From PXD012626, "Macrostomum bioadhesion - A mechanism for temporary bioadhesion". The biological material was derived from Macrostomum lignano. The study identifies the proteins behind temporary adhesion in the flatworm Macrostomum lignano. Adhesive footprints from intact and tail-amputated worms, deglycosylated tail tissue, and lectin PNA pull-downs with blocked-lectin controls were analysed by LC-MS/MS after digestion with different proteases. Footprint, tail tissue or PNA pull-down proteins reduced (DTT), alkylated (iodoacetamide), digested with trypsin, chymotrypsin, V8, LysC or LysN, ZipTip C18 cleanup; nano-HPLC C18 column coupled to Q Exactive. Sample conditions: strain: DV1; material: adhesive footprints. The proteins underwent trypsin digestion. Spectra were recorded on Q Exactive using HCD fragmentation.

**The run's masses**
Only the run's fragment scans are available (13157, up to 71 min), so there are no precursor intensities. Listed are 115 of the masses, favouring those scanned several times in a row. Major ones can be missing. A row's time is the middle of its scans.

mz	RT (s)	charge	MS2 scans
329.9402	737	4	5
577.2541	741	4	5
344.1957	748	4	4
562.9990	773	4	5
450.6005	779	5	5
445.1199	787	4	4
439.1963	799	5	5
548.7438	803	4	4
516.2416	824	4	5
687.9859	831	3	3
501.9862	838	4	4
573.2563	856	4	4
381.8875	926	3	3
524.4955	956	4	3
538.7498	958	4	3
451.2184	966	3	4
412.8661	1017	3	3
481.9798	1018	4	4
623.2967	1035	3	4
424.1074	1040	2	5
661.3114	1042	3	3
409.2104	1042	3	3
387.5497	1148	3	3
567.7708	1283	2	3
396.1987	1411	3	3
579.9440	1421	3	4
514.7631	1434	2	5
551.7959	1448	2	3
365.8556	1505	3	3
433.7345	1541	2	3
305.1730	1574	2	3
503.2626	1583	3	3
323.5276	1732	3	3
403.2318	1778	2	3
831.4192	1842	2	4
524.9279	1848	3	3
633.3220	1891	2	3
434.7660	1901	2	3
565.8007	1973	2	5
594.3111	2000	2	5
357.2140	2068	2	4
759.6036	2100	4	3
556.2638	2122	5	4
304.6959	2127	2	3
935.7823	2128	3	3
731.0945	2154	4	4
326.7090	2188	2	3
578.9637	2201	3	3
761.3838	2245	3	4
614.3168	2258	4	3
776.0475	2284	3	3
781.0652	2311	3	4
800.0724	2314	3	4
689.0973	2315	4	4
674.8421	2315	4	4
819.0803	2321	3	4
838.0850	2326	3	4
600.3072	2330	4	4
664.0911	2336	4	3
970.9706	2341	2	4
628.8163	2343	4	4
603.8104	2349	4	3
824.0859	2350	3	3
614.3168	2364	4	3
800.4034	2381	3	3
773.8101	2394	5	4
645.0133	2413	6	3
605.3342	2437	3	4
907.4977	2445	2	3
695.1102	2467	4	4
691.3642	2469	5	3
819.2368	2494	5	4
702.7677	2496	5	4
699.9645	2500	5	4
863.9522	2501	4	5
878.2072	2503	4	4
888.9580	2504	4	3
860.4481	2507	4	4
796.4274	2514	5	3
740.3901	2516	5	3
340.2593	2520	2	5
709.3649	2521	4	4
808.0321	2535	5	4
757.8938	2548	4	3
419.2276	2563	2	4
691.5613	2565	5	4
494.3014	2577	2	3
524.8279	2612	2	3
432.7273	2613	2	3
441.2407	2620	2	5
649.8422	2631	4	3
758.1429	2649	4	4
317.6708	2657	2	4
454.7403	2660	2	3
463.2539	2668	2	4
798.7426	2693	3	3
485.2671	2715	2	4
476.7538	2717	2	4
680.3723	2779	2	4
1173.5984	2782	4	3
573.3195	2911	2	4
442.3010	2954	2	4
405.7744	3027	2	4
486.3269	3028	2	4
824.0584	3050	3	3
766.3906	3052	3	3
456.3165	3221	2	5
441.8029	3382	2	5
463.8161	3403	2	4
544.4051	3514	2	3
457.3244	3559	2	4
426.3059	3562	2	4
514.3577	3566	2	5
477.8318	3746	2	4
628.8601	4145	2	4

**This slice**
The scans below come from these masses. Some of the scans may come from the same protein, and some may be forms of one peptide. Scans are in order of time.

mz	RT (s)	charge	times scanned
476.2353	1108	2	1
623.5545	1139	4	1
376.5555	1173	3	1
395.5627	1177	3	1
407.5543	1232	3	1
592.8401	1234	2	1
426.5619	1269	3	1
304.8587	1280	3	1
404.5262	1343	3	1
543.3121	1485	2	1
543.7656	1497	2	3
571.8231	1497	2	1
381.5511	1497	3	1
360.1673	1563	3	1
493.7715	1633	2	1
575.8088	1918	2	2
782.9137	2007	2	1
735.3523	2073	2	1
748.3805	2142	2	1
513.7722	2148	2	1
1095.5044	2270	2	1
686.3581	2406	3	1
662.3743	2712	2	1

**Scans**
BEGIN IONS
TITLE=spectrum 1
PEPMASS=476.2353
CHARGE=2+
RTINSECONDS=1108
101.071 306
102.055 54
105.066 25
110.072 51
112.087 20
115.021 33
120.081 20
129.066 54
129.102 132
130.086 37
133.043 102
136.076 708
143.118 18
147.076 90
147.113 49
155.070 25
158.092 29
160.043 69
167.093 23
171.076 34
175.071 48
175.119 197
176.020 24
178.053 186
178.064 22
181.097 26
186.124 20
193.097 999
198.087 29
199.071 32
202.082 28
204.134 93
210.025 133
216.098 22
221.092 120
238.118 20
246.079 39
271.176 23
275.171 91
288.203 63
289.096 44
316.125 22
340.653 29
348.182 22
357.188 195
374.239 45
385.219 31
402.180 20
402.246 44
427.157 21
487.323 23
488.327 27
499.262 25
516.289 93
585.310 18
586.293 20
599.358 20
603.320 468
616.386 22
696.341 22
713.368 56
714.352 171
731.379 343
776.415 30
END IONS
Peptide call: GYQSNNLR
Est. probability: 99%
From: CUB domain-containing protein (A0A1I8GBD5)
Peak identities: 101.071: immonium Q; 112.087: immonium R-NH3; 136.076: immonium Y; 158.092: y1-NH3; 175.119: y1; 193.097: a2; 198.087: internal-QS-H2O; 202.082: internal-SN; 216.098: internal-QS; 221.092: b2; 271.176: y2-NH3; 288.203: y2; 316.125: internal-SNN; 357.188: y6-H2O++; 385.219: y3-NH3; 402.246: y3; 499.262: y4-NH3; 516.289: y4; 585.310: y5-H2O; 586.293: y5-NH3; 603.320: y5; 713.368: y6-H2O; 714.352: y6-NH3; 731.379: y6

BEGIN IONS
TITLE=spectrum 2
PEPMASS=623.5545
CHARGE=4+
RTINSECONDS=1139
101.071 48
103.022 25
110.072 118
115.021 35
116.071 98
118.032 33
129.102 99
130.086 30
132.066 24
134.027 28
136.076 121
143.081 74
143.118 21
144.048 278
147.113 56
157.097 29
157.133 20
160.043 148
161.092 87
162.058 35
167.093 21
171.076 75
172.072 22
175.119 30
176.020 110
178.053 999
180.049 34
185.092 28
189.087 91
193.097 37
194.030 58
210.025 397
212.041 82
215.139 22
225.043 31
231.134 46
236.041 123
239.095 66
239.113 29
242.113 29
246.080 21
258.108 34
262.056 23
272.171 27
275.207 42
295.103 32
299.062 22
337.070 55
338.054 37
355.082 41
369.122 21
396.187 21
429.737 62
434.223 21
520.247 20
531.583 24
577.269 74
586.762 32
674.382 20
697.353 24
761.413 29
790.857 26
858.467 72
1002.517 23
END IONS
Peptide call: STSTASSGRPLENNSGSPSAAAADKK
Est. probability: 90%
From: RPN1_RPN2_N domain-containing protein (A0A1I8GY81)
Peak identities: 129.102: y1-H2O; 130.086: y1-NH3; 147.113: y1; 161.092: a2; 171.076: b2-H2O; 189.087: b2; 258.108: b3-H2O; 275.207: y2; 429.737: y9++; 674.382: y7; 761.413: y8; 858.467: y9; 1002.517: y11

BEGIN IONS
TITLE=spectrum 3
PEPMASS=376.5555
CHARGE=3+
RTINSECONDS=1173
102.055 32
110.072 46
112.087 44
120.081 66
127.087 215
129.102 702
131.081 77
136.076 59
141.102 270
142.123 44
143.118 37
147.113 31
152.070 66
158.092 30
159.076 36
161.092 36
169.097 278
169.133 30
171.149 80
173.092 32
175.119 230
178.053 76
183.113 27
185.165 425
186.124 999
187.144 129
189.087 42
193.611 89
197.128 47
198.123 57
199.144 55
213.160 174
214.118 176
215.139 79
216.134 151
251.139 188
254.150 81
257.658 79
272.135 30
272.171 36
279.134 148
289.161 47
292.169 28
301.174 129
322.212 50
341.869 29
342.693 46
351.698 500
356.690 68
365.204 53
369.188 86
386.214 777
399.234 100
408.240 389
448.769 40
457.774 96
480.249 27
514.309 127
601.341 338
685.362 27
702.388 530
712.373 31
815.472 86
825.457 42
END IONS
Peptide call: NVVLTSKPNR
Est. probability: 99%
From: Uncharacterized protein (BOX15_Mlig007489g2, A0A267ETH5)
Peak identities: 112.087: immonium R-NH3; 158.092: y1-NH3; 161.092: internal-TS-CO; 171.149: internal-VV-CO; 175.119: y1; 185.165: internal-VL-CO; 186.124: a2; 187.144: internal-LT-CO; 189.087: internal-TS; 193.611: y3++; 197.128: internal-LT-H2O; 198.123: internal-SK-H2O; 199.144: internal-VV; 213.160: internal-VL; 214.118: b2; 215.139: internal-LT; 216.134: internal-SK; 257.658: y4++; 272.135: y2-NH3; 289.161: y2; 292.169: y5-H2O++; 301.174: y5++; 342.693: y6-H2O++; 351.698: y6++; 369.188: y3-NH3; 386.214: y3; 399.234: y7-H2O++; 408.240: y7++; 448.769: y8-H2O++; 457.774: y8++; 514.309: y4; 601.341: y5; 685.362: y6-NH3; 702.388: y6; 815.472: y7

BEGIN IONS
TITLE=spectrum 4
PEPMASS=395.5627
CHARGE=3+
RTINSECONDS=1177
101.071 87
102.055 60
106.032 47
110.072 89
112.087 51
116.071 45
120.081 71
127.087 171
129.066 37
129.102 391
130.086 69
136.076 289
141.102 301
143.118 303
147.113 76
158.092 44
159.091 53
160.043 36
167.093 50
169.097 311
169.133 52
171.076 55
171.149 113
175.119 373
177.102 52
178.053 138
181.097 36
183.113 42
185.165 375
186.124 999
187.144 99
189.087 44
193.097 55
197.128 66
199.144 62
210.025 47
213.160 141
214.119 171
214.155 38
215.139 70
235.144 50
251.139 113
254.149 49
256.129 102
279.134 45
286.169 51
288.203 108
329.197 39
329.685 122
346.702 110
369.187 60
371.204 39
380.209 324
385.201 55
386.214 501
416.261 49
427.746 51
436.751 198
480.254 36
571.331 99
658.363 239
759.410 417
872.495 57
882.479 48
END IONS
Against scan 3, this peptide measures about 57.02 Da heavier. Recurring here: scan 3's b2, y1 and y3. Shifted by that mass, divided by the ion's charge: that scan's y4 to 571.331, y4++ to 286.169, y5 to 658.363, y5++ to 329.685, y6 to 759.410.
Peptide call: NVVLTSK(+57.02)PNR
Est. probability: 90%
From: Uncharacterized protein (BOX15_Mlig007489g2, A0A267ETH5)
Peak identities: 112.087: immonium R-NH3; 158.092: y1-NH3; 171.076: internal-TS-H2O; 171.149: internal-VV-CO; 175.119: y1; 185.165: internal-VL-CO; 186.124: a2; 187.144: internal-LT-CO; 189.087: internal-TS; 197.128: internal-LT-H2O; 199.144: internal-VV; 213.160: internal-VL; 214.119: b2; 215.139: internal-LT; 286.169: y4++; 329.685: y5++; 369.187: y3-NH3; 371.204: y6-H2O++; 380.209: y6++; 386.214: y3; 427.746: y7-H2O++; 436.751: y7++; 571.331: y4; 658.363: y5; 759.410: y6; 872.495: y7

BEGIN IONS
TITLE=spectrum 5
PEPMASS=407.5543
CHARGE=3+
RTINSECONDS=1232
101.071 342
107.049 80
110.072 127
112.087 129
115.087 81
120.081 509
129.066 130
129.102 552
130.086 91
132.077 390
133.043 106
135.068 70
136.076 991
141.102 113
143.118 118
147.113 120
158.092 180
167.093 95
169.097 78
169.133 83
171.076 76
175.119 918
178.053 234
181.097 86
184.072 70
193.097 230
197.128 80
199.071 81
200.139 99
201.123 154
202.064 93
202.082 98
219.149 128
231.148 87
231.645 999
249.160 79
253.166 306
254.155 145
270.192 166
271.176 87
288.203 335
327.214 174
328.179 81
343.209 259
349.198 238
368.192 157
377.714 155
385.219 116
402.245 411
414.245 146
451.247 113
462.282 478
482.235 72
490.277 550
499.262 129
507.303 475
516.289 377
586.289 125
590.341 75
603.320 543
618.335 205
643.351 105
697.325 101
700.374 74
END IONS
Relative to scan 1, this peptide measures about 269.19 Da heavier. Shared peaks include scan 1's y1, y2, y3, y4 and y5. Moved by the same mass: that scan's b2 to 490.277 (b4 here).
Peptide call: LRGYQSNNLR
Est. probability: 99%
From: CUB domain-containing protein (A0A1I8GBD5)
Peak identities: 101.071: immonium Q; 112.087: immonium R-NH3; 136.076: immonium Y; 158.092: y1-NH3; 175.119: y1; 253.166: b2-NH3; 270.192: b2; 271.176: y2-NH3; 288.203: y2; 327.214: b3; 385.219: y3-NH3; 402.245: y3; 462.282: a4; 490.277: b4; 499.262: y4-NH3; 516.289: y4; 586.289: y5-NH3; 590.341: a5; 603.320: y5; 618.335: b5

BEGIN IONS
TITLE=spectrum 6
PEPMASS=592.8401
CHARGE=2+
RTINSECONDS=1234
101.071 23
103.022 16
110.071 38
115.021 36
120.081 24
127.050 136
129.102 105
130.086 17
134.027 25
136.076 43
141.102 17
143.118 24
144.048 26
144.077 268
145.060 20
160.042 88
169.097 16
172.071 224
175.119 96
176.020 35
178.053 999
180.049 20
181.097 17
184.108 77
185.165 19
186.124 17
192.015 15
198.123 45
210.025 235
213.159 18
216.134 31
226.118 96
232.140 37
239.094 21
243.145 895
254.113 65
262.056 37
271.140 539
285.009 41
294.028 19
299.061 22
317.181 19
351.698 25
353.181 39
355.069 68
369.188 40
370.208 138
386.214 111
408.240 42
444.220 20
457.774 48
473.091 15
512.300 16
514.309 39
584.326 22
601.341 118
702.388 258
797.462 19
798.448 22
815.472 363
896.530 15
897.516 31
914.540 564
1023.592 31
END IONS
Against scan 3, this peptide measures about 57.02 Da heavier. Recurring here: that scan's y3, y4, y5, y6, y6++, y7, y7++ and y8++. Moved by the same mass: that scan's b2 to 271.140.
Peptide call: (+57.02)-NVVLTSKPNR
Est. probability: 70%
Lower-ranked matches: anything else (confidence 30%)
From: Uncharacterized protein (BOX15_Mlig007489g2, A0A267ETH5), if the peptide is right
Peak identities: 144.077: a1; 172.071: b1; 175.119: y1; 185.165: internal-VL-CO; 198.123: internal-SK-H2O; 213.159: internal-VL; 216.134: internal-SK; 243.145: a2; 254.113: b2-NH3; 271.140: b2; 317.181: internal-TSK; 351.698: y6++; 353.181: b3-NH3; 369.188: y3-NH3; 370.208: b3; 386.214: y3; 408.240: y7++; 457.774: y8++; 514.309: y4; 584.326: parent-NH3++; 601.341: y5; 702.388: y6; 797.462: y7-H2O; 798.448: y7-NH3; 815.472: y7; 897.516: y8-NH3; 914.540: y8

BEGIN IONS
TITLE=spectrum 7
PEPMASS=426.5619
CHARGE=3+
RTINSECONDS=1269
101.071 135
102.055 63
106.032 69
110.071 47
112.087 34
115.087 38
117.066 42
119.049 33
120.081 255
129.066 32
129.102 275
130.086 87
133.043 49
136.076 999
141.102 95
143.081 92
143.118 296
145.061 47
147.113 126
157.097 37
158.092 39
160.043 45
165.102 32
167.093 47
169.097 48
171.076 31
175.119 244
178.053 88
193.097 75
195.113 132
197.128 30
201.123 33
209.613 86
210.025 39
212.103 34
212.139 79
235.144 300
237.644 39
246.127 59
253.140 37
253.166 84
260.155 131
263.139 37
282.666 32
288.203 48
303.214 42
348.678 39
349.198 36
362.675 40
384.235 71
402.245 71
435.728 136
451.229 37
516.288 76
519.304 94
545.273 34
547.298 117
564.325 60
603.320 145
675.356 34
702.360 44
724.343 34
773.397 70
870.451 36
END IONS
Relative to scan 5, this peptide measures about 57.02 Da heavier. Recurring here: scan 5's y1, y2, y3, y4 and y5. Shifted by that mass: that scan's b3 to 384.235, b4 to 547.298, b5 to 675.356.
Peptide call: (+57.02)-LRGYQSNNLR
Est. probability: 55%
Lower-ranked matches: anything else (confidence 45%)
From: CUB domain-containing protein (A0A1I8GBD5), if the peptide is right
Peak identities: 101.071: immonium Q; 112.087: immonium R-NH3; 136.076: immonium Y; 143.118: a1; 158.092: y1-NH3; 175.119: y1; 288.203: y2; 384.235: b3; 402.245: y3; 516.288: y4; 519.304: a4; 547.298: b4; 603.320: y5; 675.356: b5

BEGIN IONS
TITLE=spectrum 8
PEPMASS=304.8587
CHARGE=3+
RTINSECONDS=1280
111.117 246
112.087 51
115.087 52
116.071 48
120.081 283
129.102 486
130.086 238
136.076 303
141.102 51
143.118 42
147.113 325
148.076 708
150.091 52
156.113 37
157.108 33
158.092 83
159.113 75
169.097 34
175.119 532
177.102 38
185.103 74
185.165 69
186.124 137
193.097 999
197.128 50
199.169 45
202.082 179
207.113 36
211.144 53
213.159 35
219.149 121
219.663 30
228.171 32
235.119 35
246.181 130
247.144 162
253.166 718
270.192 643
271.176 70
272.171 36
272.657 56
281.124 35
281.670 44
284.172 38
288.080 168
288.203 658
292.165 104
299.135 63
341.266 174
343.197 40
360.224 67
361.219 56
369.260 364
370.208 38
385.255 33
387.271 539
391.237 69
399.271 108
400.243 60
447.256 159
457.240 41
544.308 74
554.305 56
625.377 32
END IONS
Peptide call: IRVPSNVK
Est. probability: 99%
From: Uncharacterized protein (BOX15_Mlig007489g2, A0A267ETH5)
Peak identities: 112.087: immonium R-NH3; 129.102: y1-H2O; 130.086: y1-NH3; 147.113: y1; 228.171: y2-H2O; 246.181: y2; 253.166: b2-NH3; 270.192: b2; 272.657: y5++; 281.124: internal-PSN-H2O; 299.135: internal-PSN; 341.266: a3; 343.197: y3-NH3; 360.224: y3; 369.260: b3; 391.237: y7-H2O++; 400.243: y7++; 447.256: y4; 544.308: y5

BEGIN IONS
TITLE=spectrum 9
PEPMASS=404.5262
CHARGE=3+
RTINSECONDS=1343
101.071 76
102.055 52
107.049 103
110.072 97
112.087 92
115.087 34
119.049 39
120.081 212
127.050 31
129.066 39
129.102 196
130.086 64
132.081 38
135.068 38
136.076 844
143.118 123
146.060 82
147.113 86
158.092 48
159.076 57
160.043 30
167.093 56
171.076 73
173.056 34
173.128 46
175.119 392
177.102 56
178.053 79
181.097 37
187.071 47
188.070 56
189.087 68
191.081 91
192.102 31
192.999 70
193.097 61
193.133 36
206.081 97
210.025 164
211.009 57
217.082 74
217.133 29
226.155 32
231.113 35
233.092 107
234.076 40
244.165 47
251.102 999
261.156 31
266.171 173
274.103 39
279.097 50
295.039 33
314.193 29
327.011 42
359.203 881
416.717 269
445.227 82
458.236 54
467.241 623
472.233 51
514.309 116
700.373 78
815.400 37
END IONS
Peptide call: DYTDGESLRR
Est. probability: 99%
From: Uncharacterized protein (BOX15_Mlig007489g2, A0A267ETH5)
Peak identities: 102.055: immonium E; 112.087: immonium R-NH3; 136.076: immonium Y; 158.092: y1-NH3; 159.076: internal-GE-CO; 173.056: internal-DG; 175.119: y1; 187.071: internal-GE; 189.087: internal-TD-CO; 217.082: internal-TD; 251.102: a2; 266.171: y4++; 274.103: internal-TDG; 279.097: b2; 314.193: y2-NH3; 359.203: y6++; 416.717: y7++; 458.236: y8-H2O++; 467.241: y8++; 514.309: y4-NH3; 700.373: y6-NH3; 815.400: y7-NH3

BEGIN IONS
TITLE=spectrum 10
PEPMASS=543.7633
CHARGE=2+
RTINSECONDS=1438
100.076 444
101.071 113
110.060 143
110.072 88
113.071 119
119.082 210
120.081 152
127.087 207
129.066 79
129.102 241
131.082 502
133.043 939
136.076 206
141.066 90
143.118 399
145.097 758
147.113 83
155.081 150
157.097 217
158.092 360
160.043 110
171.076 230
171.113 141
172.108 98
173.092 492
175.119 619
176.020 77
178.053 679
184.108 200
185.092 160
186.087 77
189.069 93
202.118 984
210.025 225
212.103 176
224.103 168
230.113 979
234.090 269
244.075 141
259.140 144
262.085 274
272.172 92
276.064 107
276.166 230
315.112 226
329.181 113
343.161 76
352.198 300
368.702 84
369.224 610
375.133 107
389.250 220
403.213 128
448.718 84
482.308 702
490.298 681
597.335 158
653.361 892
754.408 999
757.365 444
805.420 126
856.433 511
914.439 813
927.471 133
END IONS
Peptide call: ATC(+57.02)TYTITR
Est. probability: 99%
From: Uncharacterized protein (BOX15_Mlig007489g2, A0A267ETH5)
Peak identities: 133.043: immonium C(cam); 136.076: immonium Y; 145.097: a2; 155.081: b2-H2O; 158.092: y1-NH3; 173.092: b2; 175.119: y1; 259.140: y2-NH3; 276.166: y2; 315.112: b3-H2O; 368.702: y6-H2O++; 389.250: y3; 448.718: y7-H2O++; 490.298: y4; 653.361: y5; 754.408: y6; 914.439: y7

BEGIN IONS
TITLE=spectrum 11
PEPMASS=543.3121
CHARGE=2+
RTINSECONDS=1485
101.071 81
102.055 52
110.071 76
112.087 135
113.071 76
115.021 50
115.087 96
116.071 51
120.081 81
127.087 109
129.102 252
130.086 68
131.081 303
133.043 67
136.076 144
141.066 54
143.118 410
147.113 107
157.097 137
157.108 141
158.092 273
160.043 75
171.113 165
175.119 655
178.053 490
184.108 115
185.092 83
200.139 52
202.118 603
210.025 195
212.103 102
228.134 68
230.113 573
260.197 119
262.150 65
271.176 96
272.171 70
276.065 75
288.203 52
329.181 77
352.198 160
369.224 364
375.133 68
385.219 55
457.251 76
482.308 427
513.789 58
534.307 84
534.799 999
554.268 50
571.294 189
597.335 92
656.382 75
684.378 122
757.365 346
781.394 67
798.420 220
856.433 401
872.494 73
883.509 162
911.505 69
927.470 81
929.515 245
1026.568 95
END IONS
Peptide call: RGGSVNLNLR
Est. probability: 99%
From: CUB domain-containing protein (A0A1I8GBD5)
Peak identities: 112.087: immonium R-NH3; 157.108: y1-H2O; 158.092: y1-NH3; 175.119: y1; 271.176: y2-NH3; 288.203: y2; 385.219: y3-NH3; 457.251: b5; 534.307: parent-H2O++; 534.799: parent-NH3++; 554.268: b6-NH3; 571.294: b6; 656.382: a7; 684.378: b7; 781.394: b8-NH3; 798.420: b8; 872.494: y8; 883.509: a9; 911.505: b9; 929.515: y9

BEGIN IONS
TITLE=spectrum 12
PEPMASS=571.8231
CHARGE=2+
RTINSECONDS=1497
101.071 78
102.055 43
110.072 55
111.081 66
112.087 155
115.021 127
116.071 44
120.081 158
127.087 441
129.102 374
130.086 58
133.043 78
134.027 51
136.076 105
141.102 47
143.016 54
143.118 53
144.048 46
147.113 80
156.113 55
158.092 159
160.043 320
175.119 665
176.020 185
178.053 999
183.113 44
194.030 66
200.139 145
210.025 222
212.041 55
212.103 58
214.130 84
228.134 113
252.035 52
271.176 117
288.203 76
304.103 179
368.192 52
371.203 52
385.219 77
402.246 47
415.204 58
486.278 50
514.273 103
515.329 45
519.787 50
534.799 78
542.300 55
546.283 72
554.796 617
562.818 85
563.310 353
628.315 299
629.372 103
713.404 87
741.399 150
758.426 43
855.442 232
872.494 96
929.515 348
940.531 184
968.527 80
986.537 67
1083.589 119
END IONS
Compared with scan 11, the neutral mass is about 57.02 Da heavier. The peaks in common include that scan's y1, y2, y8 and y9. Shifted by that mass: scan 11's b5 to 514.273, b6 to 628.315, b7 to 741.399, b8 to 855.442, b9 to 968.527.
Peptide call: (+57.02)-RGGSVNLNLR
Est. probability: 65%
Lower-ranked matches: anything else (confidence 35%)
From: CUB domain-containing protein (A0A1I8GBD5), if the peptide is right
Peak identities: 112.087: immonium R-NH3; 158.092: y1-NH3; 175.119: y1; 214.130: b1; 271.176: y2-NH3; 288.203: y2; 371.203: b7++; 385.219: y3-NH3; 402.246: y3; 415.204: b4; 486.278: a5; 514.273: b5; 515.329: y4; 562.818: parent-H2O++; 563.310: parent-NH3++; 628.315: b6; 629.372: y5; 713.404: a7; 741.399: b7; 855.442: b8; 872.494: y8; 929.515: y9; 940.531: a9; 968.527: b9

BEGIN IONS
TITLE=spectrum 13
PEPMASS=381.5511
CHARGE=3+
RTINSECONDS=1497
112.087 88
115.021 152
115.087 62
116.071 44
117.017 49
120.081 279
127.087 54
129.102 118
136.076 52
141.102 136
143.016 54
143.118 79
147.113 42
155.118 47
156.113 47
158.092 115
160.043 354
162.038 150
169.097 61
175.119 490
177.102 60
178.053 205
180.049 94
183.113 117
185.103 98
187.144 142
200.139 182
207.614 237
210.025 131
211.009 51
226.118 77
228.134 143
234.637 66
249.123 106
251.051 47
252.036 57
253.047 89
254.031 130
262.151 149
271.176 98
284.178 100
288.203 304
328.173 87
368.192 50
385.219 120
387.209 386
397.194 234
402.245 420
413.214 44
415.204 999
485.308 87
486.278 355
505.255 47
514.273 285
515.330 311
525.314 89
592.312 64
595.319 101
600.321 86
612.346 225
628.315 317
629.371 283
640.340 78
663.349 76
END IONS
Against scan 11, this peptide measures about 57.02 Da heavier. The peaks in common include that scan's y1 and y2. Moved by the same mass: scan 11's b5 to 514.273, b6 to 628.315.
Peptide call: (+57.02)-RGGSVNLNLR
Est. probability: 70%
Lower-ranked matches: anything else (confidence 30%)
From: CUB domain-containing protein (A0A1I8GBD5), if the peptide is right
Peak identities: 112.087: immonium R-NH3; 158.092: y1-NH3; 175.119: y1; 200.139: internal-NL-CO; 228.134: internal-NL; 271.176: y2-NH3; 288.203: y2; 328.173: b3; 385.219: y3-NH3; 387.209: a4; 397.194: b4-H2O; 402.245: y3; 415.204: b4; 486.278: a5; 514.273: b5; 515.330: y4; 600.321: a6; 612.346: y5-NH3; 628.315: b6; 629.371: y5

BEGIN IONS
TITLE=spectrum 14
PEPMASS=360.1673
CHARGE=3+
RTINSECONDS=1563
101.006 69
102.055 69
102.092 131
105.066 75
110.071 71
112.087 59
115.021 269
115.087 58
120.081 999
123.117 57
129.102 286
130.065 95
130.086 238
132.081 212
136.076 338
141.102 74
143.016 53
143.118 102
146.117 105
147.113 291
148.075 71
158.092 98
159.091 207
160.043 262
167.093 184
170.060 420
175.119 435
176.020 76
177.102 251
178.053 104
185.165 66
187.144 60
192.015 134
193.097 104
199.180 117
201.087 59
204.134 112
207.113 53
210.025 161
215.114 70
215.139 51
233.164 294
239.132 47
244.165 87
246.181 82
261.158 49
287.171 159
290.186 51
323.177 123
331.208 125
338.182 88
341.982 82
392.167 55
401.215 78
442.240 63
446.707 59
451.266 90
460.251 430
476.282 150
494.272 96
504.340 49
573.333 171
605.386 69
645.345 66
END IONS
Peptide call: WSC(+57.02)H(+57.02)LYR
Est. probability: 75%
Lower-ranked matches: anything else (confidence 25%)
From: Uncharacterized protein (BOX15_Mlig007489g2, A0A267ETH5), if the peptide is right
Peak identities: 110.071: immonium H; 112.087: immonium R-NH3; 136.076: immonium Y; 158.092: y1-NH3; 159.091: immonium W; 175.119: y1; 323.177: y4++; 338.182: y2; 446.707: y6++; 451.266: y3; 645.345: y4

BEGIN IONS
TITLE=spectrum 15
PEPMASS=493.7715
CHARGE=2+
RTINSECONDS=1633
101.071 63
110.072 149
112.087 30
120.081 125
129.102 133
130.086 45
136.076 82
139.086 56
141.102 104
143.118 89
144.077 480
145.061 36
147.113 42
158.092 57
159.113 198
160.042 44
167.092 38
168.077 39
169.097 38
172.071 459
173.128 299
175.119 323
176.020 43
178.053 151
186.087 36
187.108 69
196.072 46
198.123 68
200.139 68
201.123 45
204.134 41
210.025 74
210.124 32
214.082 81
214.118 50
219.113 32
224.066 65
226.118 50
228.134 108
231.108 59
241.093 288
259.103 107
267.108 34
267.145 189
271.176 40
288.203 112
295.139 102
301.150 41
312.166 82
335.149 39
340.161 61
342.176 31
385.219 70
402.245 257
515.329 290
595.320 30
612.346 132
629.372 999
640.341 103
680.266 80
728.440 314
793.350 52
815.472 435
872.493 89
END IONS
Compared with scan 11, this peptide measures about 99.08 Da lighter. Recurring here: that scan's y1, y2 and y8.
Peptide call: (+57.02)-GGSVNLNLR
Est. probability: 90%
From: CUB domain-containing protein (A0A1I8GBD5)
Peak identities: 112.087: immonium R-NH3; 144.077: a2; 145.061: internal-GS; 158.092: y1-NH3; 159.113: internal-SV-CO; 169.097: internal-SV-H2O; 172.071: b2; 175.119: y1; 187.108: internal-SV; 200.139: internal-NL-CO; 214.118: internal-VN; 228.134: internal-NL; 231.108: a3; 241.093: b3-H2O; 259.103: b3; 271.176: y2-NH3; 288.203: y2; 301.150: internal-SVN; 340.161: b4-H2O; 342.176: internal-NLN; 385.219: y3-NH3; 402.245: y3; 515.329: y4; 612.346: y5-NH3; 629.372: y5; 728.440: y6; 815.472: y7; 872.493: y8

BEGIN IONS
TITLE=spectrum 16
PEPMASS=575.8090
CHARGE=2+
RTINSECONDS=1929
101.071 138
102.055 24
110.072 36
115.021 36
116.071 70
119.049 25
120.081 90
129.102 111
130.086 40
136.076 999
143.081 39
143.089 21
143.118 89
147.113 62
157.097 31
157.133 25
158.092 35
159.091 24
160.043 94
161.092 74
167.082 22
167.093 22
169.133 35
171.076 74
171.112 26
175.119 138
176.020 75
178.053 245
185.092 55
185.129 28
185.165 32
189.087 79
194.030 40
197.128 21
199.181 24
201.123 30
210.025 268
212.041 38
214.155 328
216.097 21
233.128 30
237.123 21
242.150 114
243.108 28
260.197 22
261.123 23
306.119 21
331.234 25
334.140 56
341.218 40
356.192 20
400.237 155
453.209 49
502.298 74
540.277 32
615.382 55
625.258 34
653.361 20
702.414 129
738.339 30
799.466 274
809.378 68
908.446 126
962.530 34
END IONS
Peptide call: STYPSIGNALK
Est. probability: 99%
From: Uncharacterized protein (BOX15_Mlig007489g2, A0A267ETH5)
Peak identities: 129.102: y1-H2O; 130.086: y1-NH3; 136.076: immonium Y; 143.118: internal-IG-CO; 147.113: y1; 157.097: internal-PS-CO; 157.133: internal-AL-CO; 161.092: a2; 167.082: internal-PS-H2O; 171.076: b2-H2O; 171.112: internal-IG; 185.092: internal-PS; 185.129: internal-AL; 189.087: b2; 201.123: internal-SI; 233.128: internal-YP-CO; 243.108: internal-GNA; 260.197: y2; 261.123: internal-YP; 331.234: y3; 334.140: b3-H2O; 356.192: internal-IGNA; 400.237: y8++; 502.298: y5; 540.277: internal-PSIGNA; 615.382: y6; 702.414: y7; 799.466: y8; 962.530: y9

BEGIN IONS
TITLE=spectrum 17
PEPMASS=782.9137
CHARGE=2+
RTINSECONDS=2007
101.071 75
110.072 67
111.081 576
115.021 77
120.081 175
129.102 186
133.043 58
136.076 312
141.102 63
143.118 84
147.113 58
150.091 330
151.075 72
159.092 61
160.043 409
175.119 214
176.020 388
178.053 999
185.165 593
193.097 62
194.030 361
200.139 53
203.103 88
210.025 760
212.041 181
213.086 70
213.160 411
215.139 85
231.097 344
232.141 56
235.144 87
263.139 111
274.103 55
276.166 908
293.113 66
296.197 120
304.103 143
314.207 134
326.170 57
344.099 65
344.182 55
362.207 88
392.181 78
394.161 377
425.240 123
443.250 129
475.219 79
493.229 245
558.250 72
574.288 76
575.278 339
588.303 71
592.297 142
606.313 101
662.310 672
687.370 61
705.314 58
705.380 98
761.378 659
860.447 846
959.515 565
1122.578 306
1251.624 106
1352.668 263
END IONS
Peptide call: VITEYVVVSPSDTR
Est. probability: 99%
From: Uncharacterized protein (BOX15_Mlig007489g2, A0A267ETH5)
Peak identities: 136.076: immonium Y; 175.119: y1; 185.165: a2; 203.103: internal-TE-CO; 213.086: internal-TE-H2O; 213.160: b2; 215.139: internal-IT; 231.097: internal-TE; 235.144: internal-YV-CO; 263.139: internal-YV; 276.166: y2; 293.113: internal-EY; 296.197: b3-H2O; 314.207: b3; 326.170: internal-ITE-H2O; 344.182: internal-ITE; 362.207: internal-YVV; 392.181: internal-EYV; 394.161: internal-TEY; 425.240: b4-H2O; 443.250: b4; 493.229: internal-TEYV; 558.250: y5-NH3; 575.278: y5; 588.303: b5-H2O; 606.313: b5; 662.310: y6; 687.370: b6-H2O; 705.380: b6; 761.378: y7; 860.447: y8; 959.515: y9; 1122.578: y10; 1251.624: y11; 1352.668: y12

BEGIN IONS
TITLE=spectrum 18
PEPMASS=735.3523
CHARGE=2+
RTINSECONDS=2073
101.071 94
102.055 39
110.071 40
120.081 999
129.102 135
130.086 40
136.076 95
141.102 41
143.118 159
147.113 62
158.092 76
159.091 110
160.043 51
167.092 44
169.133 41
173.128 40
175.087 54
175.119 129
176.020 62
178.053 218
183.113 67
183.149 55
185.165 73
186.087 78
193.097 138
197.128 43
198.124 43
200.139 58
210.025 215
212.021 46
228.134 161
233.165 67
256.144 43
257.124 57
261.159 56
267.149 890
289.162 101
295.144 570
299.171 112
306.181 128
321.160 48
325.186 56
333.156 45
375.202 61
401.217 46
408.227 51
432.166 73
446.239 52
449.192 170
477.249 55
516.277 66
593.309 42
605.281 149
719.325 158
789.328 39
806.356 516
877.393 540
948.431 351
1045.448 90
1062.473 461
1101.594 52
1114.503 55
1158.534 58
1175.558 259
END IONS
Peptide call: FFLNAASNGVC(+57.02)GGR
Est. probability: 99%
From: a variant or close relative of CUB domain-containing protein (A0A1I8GBD5)
Peak identities: 120.081: immonium F; 158.092: y1-NH3; 175.119: y1; 186.087: internal-NA; 200.139: internal-LN-CO; 228.134: internal-LN; 233.165: internal-FL-CO; 257.124: internal-NAA; 261.159: internal-FL; 267.149: a2; 289.162: y3; 295.144: b2; 299.171: internal-LNA; 375.202: internal-FLN; 408.227: b3; 432.166: y4-NH3; 446.239: internal-FLNA; 449.192: y4; 593.309: b5; 605.281: y6; 719.325: y7; 789.328: y8-NH3; 806.356: y8; 877.393: y9; 948.431: y10; 1045.448: y11-NH3; 1062.473: y11; 1158.534: y12-NH3; 1175.558: y12

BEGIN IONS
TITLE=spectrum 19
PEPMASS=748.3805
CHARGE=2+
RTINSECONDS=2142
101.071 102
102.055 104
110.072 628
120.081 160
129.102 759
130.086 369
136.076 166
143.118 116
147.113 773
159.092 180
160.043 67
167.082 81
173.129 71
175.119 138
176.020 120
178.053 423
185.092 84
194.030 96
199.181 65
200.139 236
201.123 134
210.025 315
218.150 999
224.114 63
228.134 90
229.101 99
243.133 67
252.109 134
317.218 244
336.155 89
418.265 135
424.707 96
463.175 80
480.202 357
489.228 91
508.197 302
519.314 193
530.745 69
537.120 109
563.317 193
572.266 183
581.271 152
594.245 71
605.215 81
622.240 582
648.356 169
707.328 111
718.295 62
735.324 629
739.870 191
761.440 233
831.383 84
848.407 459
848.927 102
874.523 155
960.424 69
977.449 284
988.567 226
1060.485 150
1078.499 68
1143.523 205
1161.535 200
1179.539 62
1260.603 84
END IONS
Peptide call: C(+39.99)INHNIIETTVAK
Est. probability: 70%
Lower-ranked matches: anything else (confidence 30%)
From: Uncharacterized protein (BOX15_Mlig007489g2, A0A267ETH5), if the peptide is right
Peak identities: 102.055: immonium E; 110.072: immonium H; 129.102: y1-H2O; 130.086: y1-NH3; 147.113: y1; 200.139: y2-H2O; 201.123: y2-NH3; 218.150: y2; 224.114: internal-NH-CO; 228.134: internal-IN; 229.101: a2; 243.133: internal-IE; 252.109: internal-NH; 317.218: y3; 418.265: y4; 424.707: b7++; 480.202: a4; 489.228: b8++; 508.197: b4; 519.314: y5; 530.745: b9-H2O++; 563.317: y10++; 581.271: b10-H2O++; 594.245: a5; 605.215: b5-NH3; 622.240: b5; 648.356: y6; 707.328: a6; 718.295: b6-NH3; 735.324: b6; 739.870: parent-NH3++; 761.440: y7; 831.383: b7-NH3; 848.407: b7; 874.523: y8; 960.424: b8-NH3; 977.449: b8; 988.567: y9; 1060.485: b9-H2O; 1078.499: b9; 1161.535: b10-H2O; 1179.539: b10; 1260.603: b11-H2O

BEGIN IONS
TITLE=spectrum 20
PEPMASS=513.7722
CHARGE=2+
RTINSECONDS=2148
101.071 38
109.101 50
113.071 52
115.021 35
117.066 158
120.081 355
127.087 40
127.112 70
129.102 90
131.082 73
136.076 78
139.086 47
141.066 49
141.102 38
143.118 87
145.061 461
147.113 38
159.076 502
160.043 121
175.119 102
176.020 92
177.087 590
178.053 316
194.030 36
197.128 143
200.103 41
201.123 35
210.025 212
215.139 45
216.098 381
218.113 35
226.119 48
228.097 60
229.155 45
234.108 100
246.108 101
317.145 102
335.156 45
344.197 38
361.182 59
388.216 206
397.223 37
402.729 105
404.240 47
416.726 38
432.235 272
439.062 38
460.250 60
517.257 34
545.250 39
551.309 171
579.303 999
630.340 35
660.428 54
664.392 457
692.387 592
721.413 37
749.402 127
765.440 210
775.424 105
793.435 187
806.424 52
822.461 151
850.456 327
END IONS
Peptide call: (+57.02)-RAFFLTGSA
Est. probability: 70%
Lower-ranked matches: anything else (confidence 30%)
From: CUB domain-containing protein (A0A1I8GBD5), if the peptide is right
Peak identities: 117.066: internal-GS-CO; 120.081: immonium F; 145.061: internal-GS; 159.076: y2-H2O; 177.087: y2; 197.128: internal-LT-H2O; 215.139: internal-LT; 216.098: y3-H2O; 228.097: internal-TGS-H2O; 234.108: y3; 246.108: internal-TGS; 317.145: y4-H2O; 335.156: y4; 388.216: b6-H2O++; 397.223: b6++; 404.240: a3; 416.726: b7-H2O++; 432.235: b3; 551.309: a4; 579.303: b4; 664.392: a5; 692.387: b5; 765.440: a6; 775.424: b6-H2O; 793.435: b6; 822.461: a7; 850.456: b7

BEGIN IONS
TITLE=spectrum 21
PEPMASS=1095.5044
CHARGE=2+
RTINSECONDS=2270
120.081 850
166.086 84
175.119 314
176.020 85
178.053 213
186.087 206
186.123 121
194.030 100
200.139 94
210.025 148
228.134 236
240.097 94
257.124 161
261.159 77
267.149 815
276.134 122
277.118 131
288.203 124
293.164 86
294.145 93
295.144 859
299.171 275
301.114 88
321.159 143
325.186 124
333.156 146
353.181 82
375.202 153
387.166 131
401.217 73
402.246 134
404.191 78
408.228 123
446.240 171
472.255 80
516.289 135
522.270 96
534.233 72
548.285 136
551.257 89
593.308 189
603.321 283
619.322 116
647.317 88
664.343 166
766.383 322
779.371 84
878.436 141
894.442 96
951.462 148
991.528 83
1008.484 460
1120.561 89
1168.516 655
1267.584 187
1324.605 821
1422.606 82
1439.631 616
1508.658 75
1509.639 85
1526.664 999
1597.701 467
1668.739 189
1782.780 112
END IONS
Peptide call: FFLNAASN(+0.98)GVC(+57.02)GGQYSNNLR
Est. probability: 99%
From: CUB domain-containing protein (A0A1I8GBD5)
Peak identities: 120.081: immonium F; 175.119: y1; 186.087: internal-NA; 200.139: internal-LN-CO; 228.134: internal-LN; 257.124: internal-NAA; 261.159: internal-FL; 267.149: a2; 288.203: y2; 295.144: b2; 299.171: internal-LNA; 375.202: internal-FLN; 402.246: y3; 408.228: b3; 446.240: internal-FLNA; 516.289: y4; 522.270: b4; 593.308: b5; 603.321: y5; 647.317: b6-NH3; 664.343: b6; 766.383: y6; 894.442: y7; 951.462: y8; 1008.484: y9; 1168.516: y10; 1267.584: y11; 1324.605: y12; 1422.606: y13-NH3; 1439.631: y13; 1508.658: y14-H2O; 1509.639: y14-NH3; 1526.664: y14; 1597.701: y15; 1668.739: y16; 1782.780: y17

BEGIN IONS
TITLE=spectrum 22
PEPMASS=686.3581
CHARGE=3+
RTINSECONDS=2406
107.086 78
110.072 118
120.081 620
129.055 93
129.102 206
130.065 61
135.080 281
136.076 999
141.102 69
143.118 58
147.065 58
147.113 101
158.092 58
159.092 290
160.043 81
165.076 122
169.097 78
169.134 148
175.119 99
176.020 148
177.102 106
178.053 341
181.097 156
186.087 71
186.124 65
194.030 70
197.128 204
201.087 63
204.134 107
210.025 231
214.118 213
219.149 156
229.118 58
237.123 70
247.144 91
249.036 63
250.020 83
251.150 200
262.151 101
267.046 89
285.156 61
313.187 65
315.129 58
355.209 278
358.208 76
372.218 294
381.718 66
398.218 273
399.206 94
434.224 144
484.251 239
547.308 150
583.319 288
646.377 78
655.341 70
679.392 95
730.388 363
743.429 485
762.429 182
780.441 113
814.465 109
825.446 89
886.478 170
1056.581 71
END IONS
Peptide call: no peptide assigned

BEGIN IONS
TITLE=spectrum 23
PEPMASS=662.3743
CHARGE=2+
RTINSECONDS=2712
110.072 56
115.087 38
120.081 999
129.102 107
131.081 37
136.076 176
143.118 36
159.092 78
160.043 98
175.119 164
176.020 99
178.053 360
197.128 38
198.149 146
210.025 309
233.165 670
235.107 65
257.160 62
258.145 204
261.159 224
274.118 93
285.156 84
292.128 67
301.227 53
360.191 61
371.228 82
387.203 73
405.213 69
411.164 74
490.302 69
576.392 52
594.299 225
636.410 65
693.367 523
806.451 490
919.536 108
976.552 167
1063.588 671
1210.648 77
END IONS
Peptide call: LFSGLIVNAFSR
Est. probability: 99%
From: Peptidase_M13 domain-containing protein (BOX15_Mlig021000g1, A0A267GYY5)
Peak identities: 120.081: immonium F; 175.119: y1; 233.165: a2; 235.107: internal-FS; 258.145: internal-SGL; 261.159: b2; 274.118: internal-FSG-H2O; 285.156: internal-VNA; 292.128: internal-FSG; 371.228: internal-SGLI; 387.203: b4-H2O; 405.213: b4; 594.299: y5; 693.367: y6; 806.451: y7; 919.536: y8; 976.552: y9; 1063.588: y10; 1210.648: y11

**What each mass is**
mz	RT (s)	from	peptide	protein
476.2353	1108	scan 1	GYQSNNLR	CUB domain-containing protein (A0A1I8GBD5)
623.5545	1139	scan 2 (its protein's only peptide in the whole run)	STSTASSGRPLENNSGSPSAAAADKK	RPN1_RPN2_N domain-containing protein (A0A1I8GY81) (rests on one peptide)
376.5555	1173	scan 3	NVVLTSKPNR	Uncharacterized protein (A0A267ETH5)
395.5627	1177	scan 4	NVVLTSK(+57.02)PNR	Uncharacterized protein (A0A267ETH5)
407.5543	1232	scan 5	LRGYQSNNLR	CUB domain-containing protein (A0A1I8GBD5)
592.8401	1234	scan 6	(+57.02)-NVVLTSKPNR (uncertain)	Uncharacterized protein (A0A267ETH5), if the peptide is right
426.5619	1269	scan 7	(+57.02)-LRGYQSNNLR (uncertain)	CUB domain-containing protein (A0A1I8GBD5), if the peptide is right
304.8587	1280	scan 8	IRVPSNVK	Uncharacterized protein (A0A267ETH5)
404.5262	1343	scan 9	DYTDGESLRR	Uncharacterized protein (A0A267ETH5)
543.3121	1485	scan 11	RGGSVNLNLR	CUB domain-containing protein (A0A1I8GBD5)
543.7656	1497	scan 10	ATC(+57.02)TYTITR	Uncharacterized protein (A0A267ETH5)
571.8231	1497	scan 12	(+57.02)-RGGSVNLNLR (uncertain)	CUB domain-containing protein (A0A1I8GBD5), if the peptide is right
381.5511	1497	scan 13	(+57.02)-RGGSVNLNLR (uncertain)	CUB domain-containing protein (A0A1I8GBD5), if the peptide is right
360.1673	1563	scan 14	WSC(+57.02)H(+57.02)LYR (uncertain)	Uncharacterized protein (A0A267ETH5), if the peptide is right
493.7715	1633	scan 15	(+57.02)-GGSVNLNLR	CUB domain-containing protein (A0A1I8GBD5)
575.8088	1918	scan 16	STYPSIGNALK	Uncharacterized protein (A0A267ETH5)
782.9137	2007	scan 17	VITEYVVVSPSDTR	Uncharacterized protein (A0A267ETH5)
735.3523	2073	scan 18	FFLNAASNGVC(+57.02)GGR	a variant or close relative of CUB domain-containing protein (A0A1I8GBD5)
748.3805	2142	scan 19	C(+39.99)INHNIIETTVAK (uncertain)	Uncharacterized protein (A0A267ETH5), if the peptide is right
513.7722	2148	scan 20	(+57.02)-RAFFLTGSA (uncertain)	CUB domain-containing protein (A0A1I8GBD5), if the peptide is right
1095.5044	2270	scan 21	FFLNAASN(+0.98)GVC(+57.02)GGQYSNNLR	CUB domain-containing protein (A0A1I8GBD5)
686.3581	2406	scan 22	unknown	-
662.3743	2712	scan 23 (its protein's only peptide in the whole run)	LFSGLIVNAFSR	Peptidase_M13 domain-containing protein (A0A267GYY5) (rests on one peptide)

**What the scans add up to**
- Scans 1, 5, 11, 15, 18 and 21: 6 peptides of CUB domain-containing protein (A0A1I8GBD5) or of its close relatives. Scans 7, 12, 13 and 20 may belong here too.
- Scans 3, 4, 8, 9, 10, 16 and 17: 6 peptides of Uncharacterized protein (BOX15_Mlig007489g2, A0A267ETH5). These scans cover residues 1608-1626, 2954-2967, 2985-2994, 3005-3015 and 3534-3541 of its 4021 residues. Scans 6, 14 and 19 may belong here too.